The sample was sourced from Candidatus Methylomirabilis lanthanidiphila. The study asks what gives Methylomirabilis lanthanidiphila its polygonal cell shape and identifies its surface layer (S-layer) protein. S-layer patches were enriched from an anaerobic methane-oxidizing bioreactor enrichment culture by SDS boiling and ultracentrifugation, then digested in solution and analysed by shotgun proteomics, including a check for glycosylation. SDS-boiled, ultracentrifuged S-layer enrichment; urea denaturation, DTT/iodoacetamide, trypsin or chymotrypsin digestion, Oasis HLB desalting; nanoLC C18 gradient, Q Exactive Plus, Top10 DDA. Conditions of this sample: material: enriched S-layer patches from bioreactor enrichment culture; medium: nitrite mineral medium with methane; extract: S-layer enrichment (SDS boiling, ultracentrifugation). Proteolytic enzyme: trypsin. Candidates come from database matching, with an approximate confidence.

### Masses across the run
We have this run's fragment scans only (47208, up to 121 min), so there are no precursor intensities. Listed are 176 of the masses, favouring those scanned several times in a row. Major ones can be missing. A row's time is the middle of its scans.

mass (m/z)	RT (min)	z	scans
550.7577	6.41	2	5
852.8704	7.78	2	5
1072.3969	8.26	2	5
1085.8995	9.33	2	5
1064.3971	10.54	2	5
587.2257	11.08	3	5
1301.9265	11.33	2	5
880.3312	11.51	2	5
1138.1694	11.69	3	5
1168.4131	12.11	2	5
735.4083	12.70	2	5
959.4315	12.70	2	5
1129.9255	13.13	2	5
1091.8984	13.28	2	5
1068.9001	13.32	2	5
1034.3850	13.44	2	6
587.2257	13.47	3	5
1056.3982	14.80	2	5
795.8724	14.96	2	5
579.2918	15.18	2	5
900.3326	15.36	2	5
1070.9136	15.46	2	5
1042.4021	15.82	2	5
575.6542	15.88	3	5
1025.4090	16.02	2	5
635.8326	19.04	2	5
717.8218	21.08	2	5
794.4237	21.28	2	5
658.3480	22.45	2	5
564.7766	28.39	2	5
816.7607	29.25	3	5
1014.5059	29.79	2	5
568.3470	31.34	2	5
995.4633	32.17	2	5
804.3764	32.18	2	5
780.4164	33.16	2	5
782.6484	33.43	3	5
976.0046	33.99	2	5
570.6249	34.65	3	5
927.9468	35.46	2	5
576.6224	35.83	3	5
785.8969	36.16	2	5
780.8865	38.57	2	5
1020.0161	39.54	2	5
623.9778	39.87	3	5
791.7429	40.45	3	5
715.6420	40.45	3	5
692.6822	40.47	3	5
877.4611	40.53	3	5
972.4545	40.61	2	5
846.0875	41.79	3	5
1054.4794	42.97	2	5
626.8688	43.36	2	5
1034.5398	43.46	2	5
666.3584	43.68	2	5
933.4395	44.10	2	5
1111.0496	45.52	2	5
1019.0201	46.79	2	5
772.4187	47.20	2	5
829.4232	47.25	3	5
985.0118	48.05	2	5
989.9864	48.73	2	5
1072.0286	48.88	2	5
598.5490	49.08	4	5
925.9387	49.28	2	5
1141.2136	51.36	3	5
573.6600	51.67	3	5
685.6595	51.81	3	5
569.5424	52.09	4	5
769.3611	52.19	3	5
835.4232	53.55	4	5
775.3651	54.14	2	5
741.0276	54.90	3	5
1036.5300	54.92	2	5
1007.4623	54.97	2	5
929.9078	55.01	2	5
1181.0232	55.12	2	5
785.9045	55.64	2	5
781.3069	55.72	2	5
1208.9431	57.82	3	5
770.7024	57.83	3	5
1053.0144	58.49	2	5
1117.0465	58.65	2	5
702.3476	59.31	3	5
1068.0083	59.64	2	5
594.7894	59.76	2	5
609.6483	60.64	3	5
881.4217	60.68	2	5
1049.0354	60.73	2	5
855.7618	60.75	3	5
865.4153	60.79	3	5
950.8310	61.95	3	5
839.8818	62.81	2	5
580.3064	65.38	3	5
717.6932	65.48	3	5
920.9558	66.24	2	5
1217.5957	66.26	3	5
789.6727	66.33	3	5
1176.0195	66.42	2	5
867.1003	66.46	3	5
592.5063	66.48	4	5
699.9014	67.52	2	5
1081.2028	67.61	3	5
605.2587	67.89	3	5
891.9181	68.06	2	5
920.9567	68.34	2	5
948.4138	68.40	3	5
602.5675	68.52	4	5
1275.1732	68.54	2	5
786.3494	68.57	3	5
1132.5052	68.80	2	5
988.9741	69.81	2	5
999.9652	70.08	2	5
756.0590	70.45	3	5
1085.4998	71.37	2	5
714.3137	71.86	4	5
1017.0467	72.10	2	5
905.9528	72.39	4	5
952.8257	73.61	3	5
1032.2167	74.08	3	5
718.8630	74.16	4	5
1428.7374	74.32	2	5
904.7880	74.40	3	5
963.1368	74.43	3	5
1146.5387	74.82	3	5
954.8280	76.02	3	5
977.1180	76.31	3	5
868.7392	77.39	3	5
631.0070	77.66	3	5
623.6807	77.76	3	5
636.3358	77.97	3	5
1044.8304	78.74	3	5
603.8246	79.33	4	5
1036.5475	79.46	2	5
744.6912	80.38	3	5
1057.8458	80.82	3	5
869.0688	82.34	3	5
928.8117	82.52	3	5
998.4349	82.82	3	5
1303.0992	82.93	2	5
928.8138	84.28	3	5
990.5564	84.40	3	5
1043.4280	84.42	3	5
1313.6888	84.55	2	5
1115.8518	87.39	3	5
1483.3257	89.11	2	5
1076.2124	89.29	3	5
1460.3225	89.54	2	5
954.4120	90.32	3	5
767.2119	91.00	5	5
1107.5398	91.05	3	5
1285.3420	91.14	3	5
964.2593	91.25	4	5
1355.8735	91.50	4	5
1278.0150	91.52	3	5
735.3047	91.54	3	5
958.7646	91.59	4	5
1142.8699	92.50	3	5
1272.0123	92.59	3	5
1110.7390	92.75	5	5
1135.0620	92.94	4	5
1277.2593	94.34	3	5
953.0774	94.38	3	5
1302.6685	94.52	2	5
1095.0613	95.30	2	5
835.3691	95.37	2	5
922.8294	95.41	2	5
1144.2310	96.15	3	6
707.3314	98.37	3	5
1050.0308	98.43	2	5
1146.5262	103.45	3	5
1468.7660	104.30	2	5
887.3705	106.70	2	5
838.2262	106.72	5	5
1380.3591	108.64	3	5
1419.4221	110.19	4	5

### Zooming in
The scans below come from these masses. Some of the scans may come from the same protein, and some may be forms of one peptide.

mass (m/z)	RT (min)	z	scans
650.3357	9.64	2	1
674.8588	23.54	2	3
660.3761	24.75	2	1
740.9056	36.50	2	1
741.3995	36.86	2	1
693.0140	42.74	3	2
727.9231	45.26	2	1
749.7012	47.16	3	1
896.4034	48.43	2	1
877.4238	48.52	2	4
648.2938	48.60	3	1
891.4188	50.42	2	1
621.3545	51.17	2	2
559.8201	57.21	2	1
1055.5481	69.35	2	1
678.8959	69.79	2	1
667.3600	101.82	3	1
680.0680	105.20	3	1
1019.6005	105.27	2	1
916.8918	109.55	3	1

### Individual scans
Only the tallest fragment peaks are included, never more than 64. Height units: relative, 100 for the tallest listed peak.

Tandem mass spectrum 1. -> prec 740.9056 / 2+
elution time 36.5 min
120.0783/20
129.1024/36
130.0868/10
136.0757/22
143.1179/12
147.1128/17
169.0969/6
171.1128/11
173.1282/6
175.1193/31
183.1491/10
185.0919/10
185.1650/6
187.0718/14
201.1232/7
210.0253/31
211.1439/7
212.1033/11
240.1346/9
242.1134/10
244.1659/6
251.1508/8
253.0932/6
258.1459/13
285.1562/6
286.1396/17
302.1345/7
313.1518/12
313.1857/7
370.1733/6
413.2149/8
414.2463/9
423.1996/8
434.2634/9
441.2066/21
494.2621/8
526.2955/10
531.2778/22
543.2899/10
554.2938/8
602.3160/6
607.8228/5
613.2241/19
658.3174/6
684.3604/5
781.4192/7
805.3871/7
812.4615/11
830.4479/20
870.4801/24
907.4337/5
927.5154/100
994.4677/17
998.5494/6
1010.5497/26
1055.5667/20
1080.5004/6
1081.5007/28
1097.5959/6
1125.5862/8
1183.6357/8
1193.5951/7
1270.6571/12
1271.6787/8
Ions assigned: 129.1024 -> y1-H2O, 130.0868 -> y1-NH3, 147.1128 -> y1, 183.1491 -> a2, 211.1439 -> b2, 242.1134 -> internal PSG, 313.1518 -> internal PSGA, 370.1733 -> internal PSGAG, 434.2634 -> y4, 441.2066 -> internal PSGAGA, 494.2621 -> internal PPAID, 526.2955 -> a7, 531.2778 -> y5-H2O, 554.2938 -> b7, 684.3604 -> y15++, 812.4615 -> y8-H2O, 927.5154 -> y9, 998.5494 -> y10, 1055.5667 -> y11, 1183.6357 -> y13, 1270.6571 -> y14
ID: IPSGAGAPPAIDSSLK 99%
From: UPF0182 protein MELA_01414 (MELA_01414, A0A564ZI75)

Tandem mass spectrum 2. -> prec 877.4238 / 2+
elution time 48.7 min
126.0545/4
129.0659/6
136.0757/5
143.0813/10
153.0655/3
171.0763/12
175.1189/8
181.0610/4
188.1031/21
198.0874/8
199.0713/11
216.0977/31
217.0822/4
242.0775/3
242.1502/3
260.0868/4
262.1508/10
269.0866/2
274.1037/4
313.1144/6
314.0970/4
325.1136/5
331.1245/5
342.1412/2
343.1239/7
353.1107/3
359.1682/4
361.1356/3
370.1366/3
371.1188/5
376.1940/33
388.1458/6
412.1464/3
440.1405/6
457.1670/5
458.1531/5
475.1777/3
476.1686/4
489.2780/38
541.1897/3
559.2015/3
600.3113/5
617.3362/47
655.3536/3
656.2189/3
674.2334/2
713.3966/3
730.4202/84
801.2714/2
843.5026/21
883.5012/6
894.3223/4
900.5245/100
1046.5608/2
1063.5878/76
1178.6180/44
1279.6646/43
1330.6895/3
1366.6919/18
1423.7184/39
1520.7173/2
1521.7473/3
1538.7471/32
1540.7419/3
Ions assigned: 136.0757 -> immonium Y, 175.1189 -> y1, 188.1031 -> a2, 198.0874 -> b2-H2O, 199.0713 -> b2-NH3, 216.0977 -> b2, 217.0822 -> internal TD, 242.0775 -> internal DGS-H2O, 242.1502 -> internal LQ, 260.0868 -> internal DGS, 262.1508 -> y2, 274.1037 -> internal TDG, 313.1144 -> b3-H2O, 314.0970 -> b3-NH3, 331.1245 -> b3, 359.1682 -> y3-NH3, 361.1356 -> internal TDGS, 370.1366 -> b4-H2O, 371.1188 -> b4-NH3, 376.1940 -> y3, 388.1458 -> b4, 457.1670 -> b5-H2O, 458.1531 -> b5-NH3, 475.1777 -> b5, 489.2780 -> y4, 559.2015 -> b6-NH3, 600.3113 -> y5-NH3, 617.3362 -> y5, 713.3966 -> y6-NH3, 730.4202 -> y6, 843.5026 -> y7, 883.5012 -> y8-NH3, 900.5245 -> y8, 1046.5608 -> y9-NH3, 1063.5878 -> y9, 1178.6180 -> y10, 1279.6646 -> y11, 1366.6919 -> y12, 1423.7184 -> y13, 1538.7471 -> y14
ID: NTDGSTDYGILQINSR 99%
From: Lysozyme C (LYZ, P00698, Gallus gallus), a common contaminant

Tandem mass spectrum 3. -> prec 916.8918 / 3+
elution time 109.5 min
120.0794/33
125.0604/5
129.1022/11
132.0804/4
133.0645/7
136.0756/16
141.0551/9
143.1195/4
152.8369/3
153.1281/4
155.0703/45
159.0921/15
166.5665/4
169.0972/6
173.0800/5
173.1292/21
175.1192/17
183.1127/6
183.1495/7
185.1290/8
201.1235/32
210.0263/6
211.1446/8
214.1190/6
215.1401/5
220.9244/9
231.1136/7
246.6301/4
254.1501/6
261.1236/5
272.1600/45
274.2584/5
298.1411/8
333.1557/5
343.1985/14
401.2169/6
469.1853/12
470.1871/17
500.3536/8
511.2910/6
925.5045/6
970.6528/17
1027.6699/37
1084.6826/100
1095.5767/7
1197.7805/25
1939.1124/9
Ions assigned: 120.0794 -> immonium F, 169.0972 -> internal AP, 173.1292 -> a2, 175.1192 -> y1, 183.1127 -> b2-H2O, 183.1495 -> internal LP-CO, 185.1290 -> internal IA, 201.1235 -> b2, 211.1446 -> internal LP, 254.1501 -> b3-H2O, 272.1600 -> b3, 298.1411 -> internal PAE, 343.1985 -> b4, 500.3536 -> y4, 511.2910 -> b6, 970.6528 -> y8, 1027.6699 -> y9, 1084.6826 -> y10, 1197.7805 -> y11
ID: SIAAPAELPVGIFTALLGGPLFLVLLR 90%
From: Iron-dicitrate ABC transporter permease (MELA_02469, A0A564ZL67)

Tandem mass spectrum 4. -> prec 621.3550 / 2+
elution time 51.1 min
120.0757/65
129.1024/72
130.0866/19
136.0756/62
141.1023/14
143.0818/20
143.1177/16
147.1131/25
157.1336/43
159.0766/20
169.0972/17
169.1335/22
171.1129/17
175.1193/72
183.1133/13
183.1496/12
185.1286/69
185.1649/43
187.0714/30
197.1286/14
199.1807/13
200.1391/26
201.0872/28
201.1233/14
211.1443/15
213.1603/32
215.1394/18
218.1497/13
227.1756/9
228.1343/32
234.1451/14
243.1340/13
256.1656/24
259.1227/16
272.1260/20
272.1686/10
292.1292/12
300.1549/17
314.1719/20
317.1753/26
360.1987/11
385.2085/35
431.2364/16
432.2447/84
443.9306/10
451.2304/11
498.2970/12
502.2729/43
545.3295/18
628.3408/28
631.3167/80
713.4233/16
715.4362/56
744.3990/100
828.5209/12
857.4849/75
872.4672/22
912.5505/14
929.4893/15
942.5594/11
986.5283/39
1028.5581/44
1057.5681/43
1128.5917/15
Ions assigned: 157.1336 -> a2, 175.1193 -> y1, 185.1286 -> b2, 256.1656 -> b3, 272.1260 -> internal AAE, 314.1719 -> internal AEL, 360.1987 -> y3, 385.2085 -> b4, 431.2364 -> y4, 498.2970 -> b5, 502.2729 -> y5, 631.3167 -> y6, 744.3990 -> y7, 857.4849 -> y8, 986.5283 -> y9, 1057.5681 -> y10, 1128.5917 -> y11
ID: LAAELIEAAANR 90%
From: Small ribosomal subunit protein uS7 (rpsG, A0A564ZNY0)

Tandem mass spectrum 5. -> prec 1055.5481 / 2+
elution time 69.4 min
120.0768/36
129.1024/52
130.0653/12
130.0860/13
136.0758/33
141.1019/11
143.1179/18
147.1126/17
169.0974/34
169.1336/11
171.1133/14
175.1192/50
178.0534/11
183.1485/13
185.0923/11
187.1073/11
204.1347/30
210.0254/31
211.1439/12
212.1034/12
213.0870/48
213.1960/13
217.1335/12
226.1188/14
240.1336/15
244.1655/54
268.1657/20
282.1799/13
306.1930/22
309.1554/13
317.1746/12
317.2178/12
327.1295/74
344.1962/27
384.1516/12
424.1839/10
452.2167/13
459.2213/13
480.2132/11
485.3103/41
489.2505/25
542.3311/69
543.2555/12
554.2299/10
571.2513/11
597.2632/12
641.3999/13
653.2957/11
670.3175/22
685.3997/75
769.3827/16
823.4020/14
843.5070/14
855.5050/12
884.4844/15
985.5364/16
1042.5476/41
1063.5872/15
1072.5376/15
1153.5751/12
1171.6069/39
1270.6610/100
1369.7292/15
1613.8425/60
Ions assigned: 129.1024 -> y1-H2O, 130.0860 -> y1-NH3, 143.1179 -> a2, 147.1126 -> y1, 171.1133 -> b2, 187.1073 -> y2-NH3, 204.1347 -> y2, 226.1188 -> internal GPA, 268.1657 -> b3, 282.1799 -> internal PAI, 317.2178 -> y3, 327.1295 -> internal PDN, 344.1962 -> internal PFV, 424.1839 -> internal PDNP, 480.2132 -> b5-NH3, 485.3103 -> y5, 542.3311 -> y6, 571.2513 -> internal PDNPF, 641.3999 -> y7, 670.3175 -> internal PDNPFV, 823.4020 -> b8-NH3, 884.4844 -> y9, 985.5364 -> y10, 1042.5476 -> y11, 1153.5751 -> y12-H2O, 1171.6069 -> y12, 1270.6610 -> y13, 1369.7292 -> y14, 1613.8425 -> y16
ID: GLPDNPFVVEGTNEVGPAIGK 99%
From: Protein-export membrane protein SecF (secF, A0A564ZK83)

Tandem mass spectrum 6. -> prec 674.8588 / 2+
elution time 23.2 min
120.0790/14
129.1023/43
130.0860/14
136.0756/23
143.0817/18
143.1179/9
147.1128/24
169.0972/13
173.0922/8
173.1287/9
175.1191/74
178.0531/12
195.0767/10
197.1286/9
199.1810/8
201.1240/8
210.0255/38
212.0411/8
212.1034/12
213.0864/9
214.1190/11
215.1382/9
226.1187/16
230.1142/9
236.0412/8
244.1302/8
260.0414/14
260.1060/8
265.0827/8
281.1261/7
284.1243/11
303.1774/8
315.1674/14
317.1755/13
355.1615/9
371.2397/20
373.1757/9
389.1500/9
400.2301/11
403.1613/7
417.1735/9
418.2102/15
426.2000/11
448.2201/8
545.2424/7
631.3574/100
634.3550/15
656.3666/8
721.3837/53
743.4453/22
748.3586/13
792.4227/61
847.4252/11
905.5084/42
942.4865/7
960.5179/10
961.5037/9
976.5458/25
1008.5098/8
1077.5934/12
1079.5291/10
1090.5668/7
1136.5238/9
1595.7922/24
Ions assigned: 143.0817 -> b2, 175.1191 -> y1, 244.1302 -> a3, 355.1615 -> b4-H2O, 373.1757 -> b4, 426.2000 -> b5-H2O, 634.3550 -> y6, 721.3837 -> y7, 792.4227 -> y8, 905.5084 -> y9, 976.5458 -> y10, 1077.5934 -> y11
ID: AAETALASTTSGIR 99%
From: Transcriptional regulator (MELA_02604, A0A564ZLK9)

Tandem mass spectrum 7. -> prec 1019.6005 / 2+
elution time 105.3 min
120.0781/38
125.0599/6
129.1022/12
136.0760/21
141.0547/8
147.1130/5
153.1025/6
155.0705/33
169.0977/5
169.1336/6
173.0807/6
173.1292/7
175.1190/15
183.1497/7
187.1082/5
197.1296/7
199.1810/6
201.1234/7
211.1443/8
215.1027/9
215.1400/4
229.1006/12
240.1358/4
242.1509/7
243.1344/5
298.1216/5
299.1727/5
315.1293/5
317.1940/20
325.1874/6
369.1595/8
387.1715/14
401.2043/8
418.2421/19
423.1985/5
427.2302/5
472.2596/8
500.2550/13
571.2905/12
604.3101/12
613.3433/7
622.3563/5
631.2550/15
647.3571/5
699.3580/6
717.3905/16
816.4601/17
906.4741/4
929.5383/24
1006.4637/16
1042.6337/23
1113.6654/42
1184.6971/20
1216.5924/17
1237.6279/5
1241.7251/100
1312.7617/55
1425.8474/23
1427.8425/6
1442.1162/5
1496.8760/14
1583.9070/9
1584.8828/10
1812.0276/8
Ions assigned: 175.1190 -> y1, 183.1497 -> internal LP-CO, 199.1810 -> a2, 211.1443 -> internal LP, 229.1006 -> internal PM, 242.1509 -> internal LAG, 317.1940 -> y3, 387.1715 -> internal PMSA, 401.2043 -> internal LADT, 418.2421 -> y4, 500.2550 -> internal PMSAL, 571.2905 -> internal PMSALA, 604.3101 -> y6, 613.3433 -> b6, 717.3905 -> y7, 816.4601 -> y8, 929.5383 -> y9, 1042.6337 -> y10, 1113.6654 -> y11, 1184.6971 -> y12, 1241.7251 -> y13, 1312.7617 -> y14, 1425.8474 -> y15, 1496.8760 -> y16, 1583.9070 -> y17, 1812.0276 -> y19
ID: LLPMSALAGAALLVLADTAAR 90%
From: Iron-dicitrate ABC transporter permease (MELA_02469, A0A564ZL67)

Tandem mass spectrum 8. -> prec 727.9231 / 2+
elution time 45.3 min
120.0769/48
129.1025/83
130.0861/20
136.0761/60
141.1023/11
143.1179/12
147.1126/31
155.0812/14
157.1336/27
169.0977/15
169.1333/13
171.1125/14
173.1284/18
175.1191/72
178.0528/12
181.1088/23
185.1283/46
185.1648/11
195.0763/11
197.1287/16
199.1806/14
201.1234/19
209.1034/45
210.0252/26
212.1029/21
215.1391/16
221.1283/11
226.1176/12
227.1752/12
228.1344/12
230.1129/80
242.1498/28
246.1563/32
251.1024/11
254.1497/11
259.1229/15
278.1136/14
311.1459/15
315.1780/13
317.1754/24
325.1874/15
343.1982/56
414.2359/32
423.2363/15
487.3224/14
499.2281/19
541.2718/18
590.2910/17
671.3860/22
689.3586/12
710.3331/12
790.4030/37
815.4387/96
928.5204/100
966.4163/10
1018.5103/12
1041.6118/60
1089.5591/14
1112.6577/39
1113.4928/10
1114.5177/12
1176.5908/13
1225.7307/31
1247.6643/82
Ions assigned: 175.1191 -> y1, 212.1029 -> b2-H2O, 230.1129 -> b2, 246.1563 -> y2, 325.1874 -> b3-H2O, 343.1982 -> b3, 414.2359 -> b4, 671.3860 -> y6, 815.4387 -> y8, 928.5204 -> y9, 1041.6118 -> y10, 1225.7307 -> y12
ID: TQLAILSGPTVQAR 99%
From: Transport protein, belonging to the Major Facilitator Superfamily, of which narK is a member (MELA_02393, A0A564ZKZ6)

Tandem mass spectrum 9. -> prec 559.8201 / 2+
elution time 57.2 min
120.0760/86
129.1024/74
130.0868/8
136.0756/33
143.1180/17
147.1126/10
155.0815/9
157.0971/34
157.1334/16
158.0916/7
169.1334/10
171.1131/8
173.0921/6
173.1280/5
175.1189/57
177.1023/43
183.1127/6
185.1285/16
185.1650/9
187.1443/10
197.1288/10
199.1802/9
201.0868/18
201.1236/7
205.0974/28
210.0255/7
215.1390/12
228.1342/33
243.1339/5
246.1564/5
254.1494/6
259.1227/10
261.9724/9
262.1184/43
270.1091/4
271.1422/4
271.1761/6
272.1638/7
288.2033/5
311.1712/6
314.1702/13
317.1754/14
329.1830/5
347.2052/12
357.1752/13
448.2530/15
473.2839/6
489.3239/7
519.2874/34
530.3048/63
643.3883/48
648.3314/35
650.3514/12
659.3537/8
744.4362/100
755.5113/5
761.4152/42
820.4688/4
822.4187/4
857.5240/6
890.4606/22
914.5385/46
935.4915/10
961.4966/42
Ions assigned: 158.0916 -> y1-NH3, 175.1189 -> y1, 177.1023 -> a2, 205.0974 -> b2, 262.1184 -> b3, 271.1761 -> y2-NH3, 288.2033 -> y2, 473.2839 -> y4, 530.3048 -> y5, 643.3883 -> y6, 744.4362 -> y7, 857.5240 -> y8, 914.5385 -> y9
ID: GFGLTIGNALR 99%
From: DNA-directed RNA polymerase subunit alpha (rpoA, A0A564ZIR4)

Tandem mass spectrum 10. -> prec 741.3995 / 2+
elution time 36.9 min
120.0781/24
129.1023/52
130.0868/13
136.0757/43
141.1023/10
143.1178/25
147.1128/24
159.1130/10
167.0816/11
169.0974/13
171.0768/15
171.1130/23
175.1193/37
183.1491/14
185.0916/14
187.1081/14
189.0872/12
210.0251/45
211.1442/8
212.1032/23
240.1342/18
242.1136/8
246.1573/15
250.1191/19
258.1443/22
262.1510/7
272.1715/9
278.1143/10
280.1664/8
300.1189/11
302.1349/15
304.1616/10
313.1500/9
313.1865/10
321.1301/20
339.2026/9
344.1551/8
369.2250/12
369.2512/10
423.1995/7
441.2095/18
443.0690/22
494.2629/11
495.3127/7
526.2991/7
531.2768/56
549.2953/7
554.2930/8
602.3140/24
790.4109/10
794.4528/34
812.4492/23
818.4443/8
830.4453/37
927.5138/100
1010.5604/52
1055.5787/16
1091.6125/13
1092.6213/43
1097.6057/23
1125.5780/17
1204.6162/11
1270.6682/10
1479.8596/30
Ions assigned: 129.1023 -> y1-H2O, 130.0868 -> y1-NH3, 147.1128 -> y1, 183.1491 -> a2, 211.1442 -> b2, 242.1136 -> internal PSG, 280.1664 -> b3-H2O, 313.1500 -> internal PSGA, 441.2095 -> internal PSGAGA, 494.2629 -> internal PPAID, 526.2991 -> a7, 531.2768 -> y5-H2O, 549.2953 -> y5, 554.2930 -> b7, 812.4492 -> y8-H2O, 927.5138 -> y9, 1055.5787 -> y11, 1270.6682 -> y14
ID: IPSGAGAPPAIDSSLK selected as M+1 65%
From: UPF0182 protein MELA_01414 (MELA_01414, A0A564ZI75), if the peptide is right

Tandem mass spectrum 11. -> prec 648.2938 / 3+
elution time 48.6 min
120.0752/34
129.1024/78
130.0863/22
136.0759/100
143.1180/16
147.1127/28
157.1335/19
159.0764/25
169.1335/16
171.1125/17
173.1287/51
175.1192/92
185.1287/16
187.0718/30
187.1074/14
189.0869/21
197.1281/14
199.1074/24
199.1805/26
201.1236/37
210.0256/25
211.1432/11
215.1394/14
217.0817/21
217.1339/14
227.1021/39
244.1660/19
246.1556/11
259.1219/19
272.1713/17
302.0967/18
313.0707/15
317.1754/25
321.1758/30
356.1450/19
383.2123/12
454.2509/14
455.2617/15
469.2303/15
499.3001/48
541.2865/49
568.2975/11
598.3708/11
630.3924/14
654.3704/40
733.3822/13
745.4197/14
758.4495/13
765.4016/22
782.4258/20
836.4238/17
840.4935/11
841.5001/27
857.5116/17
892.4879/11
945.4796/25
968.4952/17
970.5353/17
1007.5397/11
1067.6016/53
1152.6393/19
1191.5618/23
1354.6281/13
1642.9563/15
Ions assigned: 136.0759 -> immonium Y, 175.1192 -> y1, 189.0869 -> b2, 302.0967 -> internal N(+0.98)GE, 383.2123 -> y3, 454.2509 -> y4, 541.2865 -> y5, 654.3704 -> y6, 765.4016 -> y7-NH3, 782.4258 -> y7, 945.4796 -> y8, 1191.5618 -> y10, 1354.6281 -> y11
ID: TSN(+0.98)GEVYDMYQLSAAHR 90%
From: Probable endolytic peptidoglycan transglycosylase RlpA (rlpA, A0A564ZIK3)

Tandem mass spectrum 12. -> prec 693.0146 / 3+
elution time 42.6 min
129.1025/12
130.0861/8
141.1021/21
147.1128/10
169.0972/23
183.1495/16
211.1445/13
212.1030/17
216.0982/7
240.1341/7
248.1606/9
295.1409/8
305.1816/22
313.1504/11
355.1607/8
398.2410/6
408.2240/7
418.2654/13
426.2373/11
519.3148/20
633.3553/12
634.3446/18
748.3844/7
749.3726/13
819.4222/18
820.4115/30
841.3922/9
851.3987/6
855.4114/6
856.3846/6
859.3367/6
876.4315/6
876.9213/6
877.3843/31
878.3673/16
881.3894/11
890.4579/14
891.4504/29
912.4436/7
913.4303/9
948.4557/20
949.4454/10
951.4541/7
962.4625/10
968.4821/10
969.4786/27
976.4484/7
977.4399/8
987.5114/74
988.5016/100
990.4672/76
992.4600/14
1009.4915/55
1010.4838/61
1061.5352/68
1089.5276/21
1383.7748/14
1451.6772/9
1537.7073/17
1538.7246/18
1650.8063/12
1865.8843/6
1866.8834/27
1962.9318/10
Ions assigned: nothing assigned
ID: no peptide assigned

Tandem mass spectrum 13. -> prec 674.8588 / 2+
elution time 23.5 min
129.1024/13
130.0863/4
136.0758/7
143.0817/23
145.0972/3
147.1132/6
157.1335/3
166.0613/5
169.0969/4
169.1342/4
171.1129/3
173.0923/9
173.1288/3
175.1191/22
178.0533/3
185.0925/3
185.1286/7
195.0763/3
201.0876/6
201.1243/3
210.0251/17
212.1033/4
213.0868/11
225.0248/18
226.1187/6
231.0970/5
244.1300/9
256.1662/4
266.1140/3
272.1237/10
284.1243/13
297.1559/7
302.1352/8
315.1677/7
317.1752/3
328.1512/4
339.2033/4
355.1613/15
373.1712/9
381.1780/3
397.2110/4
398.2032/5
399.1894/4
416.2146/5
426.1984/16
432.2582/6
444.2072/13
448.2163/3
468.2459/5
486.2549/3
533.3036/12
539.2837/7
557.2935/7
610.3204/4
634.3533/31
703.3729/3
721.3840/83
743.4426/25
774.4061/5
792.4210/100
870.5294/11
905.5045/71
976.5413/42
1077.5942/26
Same precursor as scan 6 and at about the same time. The peaks in common include that scan's b4, y1, y6, y7, y8, y9, y10 and y11.
Ions assigned: 143.0817 -> b2, 145.0972 -> internal TA-CO, 157.1335 -> internal AL-CO, 171.1129 -> internal GI, 173.0923 -> internal TA, 175.1191 -> y1, 185.1286 -> internal AL, 201.0876 -> internal AE, 213.0868 -> internal ET-H2O, 231.0970 -> internal ET, 244.1300 -> a3, 256.1662 -> internal ALA, 272.1237 -> b3, 284.1243 -> internal AET-H2O, 302.1352 -> internal AET, 355.1613 -> b4-H2O, 373.1712 -> b4, 416.2146 -> a5, 426.1984 -> b5-H2O, 432.2582 -> y4, 444.2072 -> b5, 533.3036 -> y5, 539.2837 -> b6-H2O, 557.2935 -> b6, 610.3204 -> b7-H2O, 634.3533 -> y6, 703.3729 -> y7-H2O, 721.3840 -> y7, 774.4061 -> y8-H2O, 792.4210 -> y8, 905.5045 -> y9, 976.5413 -> y10, 1077.5942 -> y11
ID: AAETALASTTSGIR 99%
From: Transcriptional regulator (MELA_02604, A0A564ZLK9)

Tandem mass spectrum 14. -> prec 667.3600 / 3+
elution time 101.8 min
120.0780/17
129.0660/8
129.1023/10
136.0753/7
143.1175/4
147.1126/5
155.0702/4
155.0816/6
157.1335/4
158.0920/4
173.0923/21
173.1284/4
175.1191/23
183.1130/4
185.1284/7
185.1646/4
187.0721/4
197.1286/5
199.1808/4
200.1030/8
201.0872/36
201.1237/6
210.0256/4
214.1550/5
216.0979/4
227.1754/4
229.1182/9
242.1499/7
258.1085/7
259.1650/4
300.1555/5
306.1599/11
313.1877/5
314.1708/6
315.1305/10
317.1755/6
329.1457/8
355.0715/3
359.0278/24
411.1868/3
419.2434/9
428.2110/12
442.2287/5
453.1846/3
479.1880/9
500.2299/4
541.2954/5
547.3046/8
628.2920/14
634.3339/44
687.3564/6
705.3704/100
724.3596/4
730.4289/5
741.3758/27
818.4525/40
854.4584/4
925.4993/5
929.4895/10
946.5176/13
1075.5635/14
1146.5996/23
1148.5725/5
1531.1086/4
Ions assigned: 157.1335 -> internal IA-CO, 158.0920 -> y1-NH3, 173.0923 -> a2, 175.1191 -> y1, 185.1284 -> internal IA, 187.0721 -> internal DA, 199.1808 -> internal LI-CO, 200.1030 -> internal AQ, 201.0872 -> b2, 201.1237 -> internal LD-CO, 214.1550 -> internal QL-CO, 216.0979 -> internal SQ, 227.1754 -> internal LI, 229.1182 -> internal LD, 242.1499 -> internal QL, 258.1085 -> internal EQ, 300.1555 -> internal LDA, 306.1599 -> y2, 313.1877 -> internal AQL, 314.1708 -> b3, 315.1305 -> internal DAQ, 329.1457 -> internal AEQ, 411.1868 -> b4-H2O, 419.2434 -> y3, 428.2110 -> internal LDAQ, 442.2287 -> internal IAEQ, 500.2299 -> b5, 547.3046 -> y4, 628.2920 -> b6, 634.3339 -> y5, 687.3564 -> y6-H2O, 705.3704 -> y6, 724.3596 -> b7-NH3, 741.3758 -> b7, 818.4525 -> y7, 854.4584 -> b8, 925.4993 -> b9, 929.4895 -> y8-NH3, 946.5176 -> y8, 1075.5635 -> y9, 1146.5996 -> y10
ID: AELDAQLIAEQIASQLMR 99%
From: Small ribosomal subunit protein uS3 (rpsC, A0A564ZHL3)

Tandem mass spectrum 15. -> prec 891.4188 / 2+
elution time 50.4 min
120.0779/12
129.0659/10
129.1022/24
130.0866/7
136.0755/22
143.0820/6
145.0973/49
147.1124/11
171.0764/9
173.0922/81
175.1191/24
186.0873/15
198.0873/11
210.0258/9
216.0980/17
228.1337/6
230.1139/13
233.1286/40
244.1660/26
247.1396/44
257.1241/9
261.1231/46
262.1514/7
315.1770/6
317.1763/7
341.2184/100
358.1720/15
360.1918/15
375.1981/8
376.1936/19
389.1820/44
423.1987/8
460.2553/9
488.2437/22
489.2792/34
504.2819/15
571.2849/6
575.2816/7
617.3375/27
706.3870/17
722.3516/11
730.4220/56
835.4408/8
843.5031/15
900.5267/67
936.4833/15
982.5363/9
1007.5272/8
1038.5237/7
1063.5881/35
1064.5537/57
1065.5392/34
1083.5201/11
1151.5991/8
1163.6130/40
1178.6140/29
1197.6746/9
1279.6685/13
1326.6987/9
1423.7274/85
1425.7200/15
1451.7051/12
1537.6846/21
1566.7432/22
Relative to scan 2, this peptide measures about 27.99 Da heavier. Recurring here: scan 2's y4, y5, y6, y7, y8, y9, y10 and y11. Moved by the same mass: scan 2's y13 to 1451.7051, y14 to 1566.7432.
Ions assigned: 136.0755 -> immonium Y, 175.1191 -> y1, 198.0873 -> b2-H2O, 216.0980 -> b2, 262.1514 -> y2, 376.1936 -> y3, 489.2792 -> y4, 617.3375 -> y5, 730.4220 -> y6, 843.5031 -> y7, 900.5267 -> y8, 1063.5881 -> y9, 1178.6140 -> y10, 1279.6685 -> y11, 1451.7051 -> y13, 1566.7432 -> y14
ID: NTDGS(+27.99)TDYGILQINSR 80%
From: Lysozyme C (LYZ, P00698, Gallus gallus), a common contaminant, if the peptide is right

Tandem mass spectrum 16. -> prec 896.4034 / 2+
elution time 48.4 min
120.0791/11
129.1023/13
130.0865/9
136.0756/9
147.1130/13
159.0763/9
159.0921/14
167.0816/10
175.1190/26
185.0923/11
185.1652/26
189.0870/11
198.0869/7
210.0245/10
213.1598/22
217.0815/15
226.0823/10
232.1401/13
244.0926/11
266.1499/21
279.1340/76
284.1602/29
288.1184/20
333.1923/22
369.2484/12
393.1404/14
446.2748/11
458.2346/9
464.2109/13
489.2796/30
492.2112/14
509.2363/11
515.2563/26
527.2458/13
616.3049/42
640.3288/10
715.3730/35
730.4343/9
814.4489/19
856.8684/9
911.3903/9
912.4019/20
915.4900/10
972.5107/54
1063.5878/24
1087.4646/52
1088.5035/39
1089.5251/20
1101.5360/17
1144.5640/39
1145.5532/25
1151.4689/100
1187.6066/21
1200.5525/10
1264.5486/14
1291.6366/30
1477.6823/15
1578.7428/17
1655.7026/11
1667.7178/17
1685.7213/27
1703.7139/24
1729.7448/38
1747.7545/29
Ions assigned: 136.0756 -> immonium Y, 175.1190 -> y1, 198.0869 -> b2-H2O, 489.2796 -> y4, 730.4343 -> y6, 1063.5878 -> y9
ID: NTDGSTDYGILQINSR with a potassium ion in place of a proton (+37.956 Da); the site is not settled 40%
From: Lysozyme C (LYZ, P00698, Gallus gallus), a common contaminant, if the peptide is right

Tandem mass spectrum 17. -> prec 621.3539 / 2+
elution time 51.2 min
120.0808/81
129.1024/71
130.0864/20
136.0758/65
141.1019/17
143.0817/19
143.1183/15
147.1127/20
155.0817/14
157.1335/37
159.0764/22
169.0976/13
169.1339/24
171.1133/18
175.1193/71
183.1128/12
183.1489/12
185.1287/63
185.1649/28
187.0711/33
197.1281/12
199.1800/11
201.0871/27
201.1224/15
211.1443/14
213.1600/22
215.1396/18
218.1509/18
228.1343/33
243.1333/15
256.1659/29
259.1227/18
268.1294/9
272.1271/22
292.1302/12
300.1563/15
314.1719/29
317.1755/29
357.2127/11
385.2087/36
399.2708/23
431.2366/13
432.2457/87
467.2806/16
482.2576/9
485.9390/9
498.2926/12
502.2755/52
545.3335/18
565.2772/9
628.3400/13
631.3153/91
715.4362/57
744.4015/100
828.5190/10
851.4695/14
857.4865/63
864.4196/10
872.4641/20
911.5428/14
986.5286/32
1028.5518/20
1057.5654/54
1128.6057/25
Same precursor as scan 4 and at about the same time. Recurring here: scan 4's y4, y5, y6, y7, y8, y9, y10 and y11.
Ions assigned: 157.1335 -> a2, 175.1193 -> y1, 185.1287 -> b2, 256.1659 -> b3, 272.1271 -> internal AAE, 314.1719 -> internal AEL, 357.2127 -> a4, 385.2087 -> b4, 431.2366 -> y4, 498.2926 -> b5, 502.2755 -> y5, 631.3153 -> y6, 744.4015 -> y7, 857.4865 -> y8, 986.5286 -> y9, 1057.5654 -> y10, 1128.6057 -> y11
ID: LAAELIEAAANR 90%
From: Small ribosomal subunit protein uS7 (rpsG, A0A564ZNY0)

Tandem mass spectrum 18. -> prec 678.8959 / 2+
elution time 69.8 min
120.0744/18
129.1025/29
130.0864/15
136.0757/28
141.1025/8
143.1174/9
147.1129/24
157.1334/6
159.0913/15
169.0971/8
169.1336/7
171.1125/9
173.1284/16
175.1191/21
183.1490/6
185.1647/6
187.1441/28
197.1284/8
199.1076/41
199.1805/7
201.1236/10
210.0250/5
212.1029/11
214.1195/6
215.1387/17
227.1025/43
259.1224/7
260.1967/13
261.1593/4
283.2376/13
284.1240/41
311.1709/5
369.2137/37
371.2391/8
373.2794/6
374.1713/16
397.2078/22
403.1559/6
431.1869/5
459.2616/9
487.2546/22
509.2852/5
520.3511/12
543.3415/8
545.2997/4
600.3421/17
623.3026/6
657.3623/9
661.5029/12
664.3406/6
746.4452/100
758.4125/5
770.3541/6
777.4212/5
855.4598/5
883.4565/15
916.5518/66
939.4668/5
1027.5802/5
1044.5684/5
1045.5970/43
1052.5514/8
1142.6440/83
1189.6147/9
Ions assigned: 129.1025 -> y1-H2O, 130.0864 -> y1-NH3, 147.1129 -> y1, 187.1441 -> a2, 197.1284 -> b2-H2O, 215.1387 -> b2, 260.1967 -> y2, 284.1240 -> internal PEG, 373.2794 -> y3, 374.1713 -> internal PEF, 397.2078 -> internal PEGL, 487.2546 -> internal LPEF, 520.3511 -> y4, 600.3421 -> internal PEFLI, 623.3026 -> internal PEGLPE, 746.4452 -> y6, 916.5518 -> y8, 1027.5802 -> y9-H2O, 1045.5970 -> y9, 1142.6440 -> y10
ID: ITPEGLPEFLIK 99%
From: UPF0182 protein MELA_01414 (MELA_01414, A0A564ZI75)

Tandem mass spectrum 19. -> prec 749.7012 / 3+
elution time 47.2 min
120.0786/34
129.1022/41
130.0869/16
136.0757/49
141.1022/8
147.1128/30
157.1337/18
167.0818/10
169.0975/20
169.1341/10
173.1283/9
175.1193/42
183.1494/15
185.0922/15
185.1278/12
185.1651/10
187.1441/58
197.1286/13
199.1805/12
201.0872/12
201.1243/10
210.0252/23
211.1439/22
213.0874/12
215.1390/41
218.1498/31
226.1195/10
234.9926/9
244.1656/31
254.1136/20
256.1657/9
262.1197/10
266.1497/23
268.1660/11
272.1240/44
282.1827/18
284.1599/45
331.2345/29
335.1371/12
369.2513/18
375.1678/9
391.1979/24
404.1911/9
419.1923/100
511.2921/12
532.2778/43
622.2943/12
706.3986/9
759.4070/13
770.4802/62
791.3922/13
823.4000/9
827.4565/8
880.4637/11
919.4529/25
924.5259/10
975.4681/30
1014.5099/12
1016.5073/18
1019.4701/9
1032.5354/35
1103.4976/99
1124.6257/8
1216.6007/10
Ions assigned: 120.0786 -> immonium F, 175.1193 -> y1, 187.1441 -> a2, 197.1286 -> b2-H2O, 215.1390 -> b2, 404.1911 -> y4, 622.2943 -> y6, 975.4681 -> y9
ID: TLLAEN(+0.98)GLKDSEPQQFAGGDR 45%
From: Protein-export membrane protein SecF (secF, A0A564ZK83), if the peptide is right

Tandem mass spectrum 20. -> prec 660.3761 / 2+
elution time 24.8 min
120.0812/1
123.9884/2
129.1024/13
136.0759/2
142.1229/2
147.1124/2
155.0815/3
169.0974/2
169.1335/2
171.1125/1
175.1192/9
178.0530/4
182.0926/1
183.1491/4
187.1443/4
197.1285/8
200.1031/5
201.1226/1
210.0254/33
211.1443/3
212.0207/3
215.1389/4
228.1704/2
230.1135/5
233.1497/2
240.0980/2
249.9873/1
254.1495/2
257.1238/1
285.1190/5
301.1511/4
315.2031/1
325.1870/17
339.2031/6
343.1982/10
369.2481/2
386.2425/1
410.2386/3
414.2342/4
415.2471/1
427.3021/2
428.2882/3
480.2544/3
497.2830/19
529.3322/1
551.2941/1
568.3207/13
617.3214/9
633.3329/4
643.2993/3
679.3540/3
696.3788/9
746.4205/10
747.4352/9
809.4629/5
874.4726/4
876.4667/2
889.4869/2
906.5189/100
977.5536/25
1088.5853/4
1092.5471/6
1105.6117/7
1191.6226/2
Ions assigned: 155.0815 -> internal PG, 169.0974 -> internal AP, 175.1192 -> y1, 183.1491 -> internal PL-CO, 187.1443 -> a2, 197.1285 -> b2-H2O, 200.1031 -> internal QA, 211.1443 -> internal PL, 215.1389 -> b2, 230.1135 -> internal TQ, 301.1511 -> internal TQA, 315.2031 -> a3, 325.1870 -> b3-H2O, 339.2031 -> internal PLQ, 343.1982 -> b3, 386.2425 -> a4, 410.2386 -> internal QAPL, 414.2342 -> b4, 480.2544 -> y5-NH3, 497.2830 -> y5, 551.2941 -> y6-NH3, 568.3207 -> y6, 679.3540 -> y7-NH3, 696.3788 -> y7, 809.4629 -> y8, 889.4869 -> y9-NH3, 906.5189 -> y9, 1088.5853 -> y11-NH3, 1105.6117 -> y11
ID: LTQAPLQAPGPAR 99%
From: Probable endolytic peptidoglycan transglycosylase RlpA (rlpA, A0A564ZIK3)

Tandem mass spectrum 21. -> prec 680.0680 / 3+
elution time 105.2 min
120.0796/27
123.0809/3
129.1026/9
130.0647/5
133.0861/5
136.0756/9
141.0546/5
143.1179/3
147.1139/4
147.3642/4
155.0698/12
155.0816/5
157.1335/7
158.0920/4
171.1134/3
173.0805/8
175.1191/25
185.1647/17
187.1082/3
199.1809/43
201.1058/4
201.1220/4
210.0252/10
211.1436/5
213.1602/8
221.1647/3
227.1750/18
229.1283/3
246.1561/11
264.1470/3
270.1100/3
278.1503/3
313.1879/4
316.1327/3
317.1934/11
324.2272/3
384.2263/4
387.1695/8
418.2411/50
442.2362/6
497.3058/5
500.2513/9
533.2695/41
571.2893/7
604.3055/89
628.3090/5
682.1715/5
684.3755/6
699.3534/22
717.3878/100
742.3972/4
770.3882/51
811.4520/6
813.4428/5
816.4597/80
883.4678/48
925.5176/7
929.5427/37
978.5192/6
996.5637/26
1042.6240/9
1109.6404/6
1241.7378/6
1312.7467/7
Same neutral mass as scan 7, at another charge and at about the same time. The peaks in common include scan 7's y4, y6, y7, y8, y9, y10, y13 and y14.
Ions assigned: 158.0920 -> y1-NH3, 175.1191 -> y1, 185.1647 -> internal LV-CO, 199.1809 -> a2, 211.1436 -> internal LP, 213.1602 -> internal LV, 227.1750 -> b2, 229.1283 -> y2-NH3, 246.1561 -> y2, 313.1879 -> internal ALAG, 316.1327 -> internal PMS, 317.1934 -> y3, 324.2272 -> b3, 387.1695 -> internal PMSA, 418.2411 -> y4, 500.2513 -> internal PMSAL, 533.2695 -> y5, 571.2893 -> internal PMSALA, 604.3055 -> y6, 717.3878 -> y7, 816.4597 -> y8, 925.5176 -> b10, 929.5427 -> y9, 996.5637 -> b11, 1042.6240 -> y10, 1109.6404 -> b12, 1241.7378 -> y13, 1312.7467 -> y14
ID: LLPMSALAGAALLVLADTAAR 99%
From: Iron-dicitrate ABC transporter permease (MELA_02469, A0A564ZL67)

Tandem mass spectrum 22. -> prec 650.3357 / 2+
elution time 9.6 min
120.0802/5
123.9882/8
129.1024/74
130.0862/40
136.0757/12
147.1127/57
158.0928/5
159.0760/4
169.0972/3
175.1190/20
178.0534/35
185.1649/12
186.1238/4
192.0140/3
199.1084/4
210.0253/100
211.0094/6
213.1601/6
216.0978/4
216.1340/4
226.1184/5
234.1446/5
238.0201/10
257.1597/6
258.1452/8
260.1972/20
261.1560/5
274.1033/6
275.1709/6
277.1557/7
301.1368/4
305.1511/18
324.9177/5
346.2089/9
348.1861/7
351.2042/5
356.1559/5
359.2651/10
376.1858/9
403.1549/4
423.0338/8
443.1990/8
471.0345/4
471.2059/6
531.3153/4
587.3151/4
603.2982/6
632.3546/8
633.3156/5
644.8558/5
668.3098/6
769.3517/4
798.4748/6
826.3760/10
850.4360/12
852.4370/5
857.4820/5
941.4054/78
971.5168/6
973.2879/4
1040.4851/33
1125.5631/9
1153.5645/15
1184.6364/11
Ions assigned: 129.1024 -> y1-H2O, 130.0862 -> y1-NH3, 147.1127 -> y1, 260.1972 -> y2, 274.1033 -> internal TGD, 359.2651 -> y3, 443.1990 -> b4, 471.2059 -> b9++, 531.3153 -> y5, 632.3546 -> y6, 668.3098 -> b6, 769.3517 -> b7, 826.3760 -> b8, 857.4820 -> y8, 941.4054 -> b9, 971.5168 -> y9, 1040.4851 -> b10, 1125.5631 -> a11, 1153.5645 -> b11, 1184.6364 -> y11
ID: N(+0.98)GRNPQTGDVIK 98%
From: Transcriptional regulator (MELA_02604, A0A564ZLK9)

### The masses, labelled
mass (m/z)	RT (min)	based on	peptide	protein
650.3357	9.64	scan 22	N(+0.98)GRNPQTGDVIK	Transcriptional regulator (A0A564ZLK9)
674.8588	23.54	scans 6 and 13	AAETALASTTSGIR	Transcriptional regulator (A0A564ZLK9)
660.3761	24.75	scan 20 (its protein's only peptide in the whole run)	LTQAPLQAPGPAR	rlpA (rests on one peptide)
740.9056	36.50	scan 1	IPSGAGAPPAIDSSLK	UPF0182 protein MELA_01414 (A0A564ZI75)
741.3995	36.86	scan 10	IPSGAGAPPAIDSSLK selected as M+1 (uncertain)	UPF0182 protein MELA_01414 (A0A564ZI75), if the peptide is right
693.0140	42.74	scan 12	not assigned	-
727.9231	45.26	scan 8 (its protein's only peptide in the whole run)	TQLAILSGPTVQAR	Transport protein, belonging to the Major Facilitator Superfamily, of which narK is a member (A0A564ZKZ6) (rests on one peptide)
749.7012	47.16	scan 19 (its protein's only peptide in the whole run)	TLLAEN(+0.98)GLKDSEPQQFAGGDR (only a guess)	secF, if the peptide is right (rests on one peptide)
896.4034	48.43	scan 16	NTDGSTDYGILQINSR plus a potassium ion in place of a proton (+37.956 Da), site not determined (only a guess)	LYZ of Gallus gallus, a contaminant, if the peptide is right
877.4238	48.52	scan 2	NTDGSTDYGILQINSR	LYZ of Gallus gallus, a contaminant
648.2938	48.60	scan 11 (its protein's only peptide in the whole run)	TSN(+0.98)GEVYDMYQLSAAHR	rlpA (rests on one peptide)
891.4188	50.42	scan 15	NTDGS(+27.99)TDYGILQINSR (uncertain)	LYZ of Gallus gallus, a contaminant, if the peptide is right
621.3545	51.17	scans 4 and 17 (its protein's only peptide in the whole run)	LAAELIEAAANR	rpsG (rests on one peptide)
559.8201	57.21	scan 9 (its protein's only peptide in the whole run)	GFGLTIGNALR	rpoA (rests on one peptide)
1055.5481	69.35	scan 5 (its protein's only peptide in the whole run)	GLPDNPFVVEGTNEVGPAIGK	secF (rests on one peptide)
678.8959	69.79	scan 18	ITPEGLPEFLIK	UPF0182 protein MELA_01414 (A0A564ZI75)
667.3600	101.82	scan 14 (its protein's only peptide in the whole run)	AELDAQLIAEQIASQLMR	rpsC (rests on one peptide)
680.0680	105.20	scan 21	LLPMSALAGAALLVLADTAAR	Iron-dicitrate ABC transporter permease (A0A564ZL67)
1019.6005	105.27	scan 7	LLPMSALAGAALLVLADTAAR	Iron-dicitrate ABC transporter permease (A0A564ZL67)
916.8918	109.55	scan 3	SIAAPAELPVGIFTALLGGPLFLVLLR	Iron-dicitrate ABC transporter permease (A0A564ZL67)

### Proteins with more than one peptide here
- Scans 1 and 18: 2 peptides of UPF0182 protein MELA_01414 (MELA_01414, A0A564ZI75). These scans cover residues 440-451 and 844-859 of its 904 residues. Scan 10 may belong here too.
- Scans 3, 7 and 21: 2 peptides of Iron-dicitrate ABC transporter permease (MELA_02469, A0A564ZL67). These scans cover residues 312-359 of its 368 residues.
- Scans 6, 13 and 22: 2 peptides of Transcriptional regulator (MELA_02604, A0A564ZLK9). These scans cover residues 20-33 and 59-70 of its 90 residues.
- Scans 11 and 20: 2 peptides of Probable endolytic peptidoglycan transglycosylase RlpA (rlpA, A0A564ZIK3). These scans cover residues 55-71 and 130-142 of its 219 residues.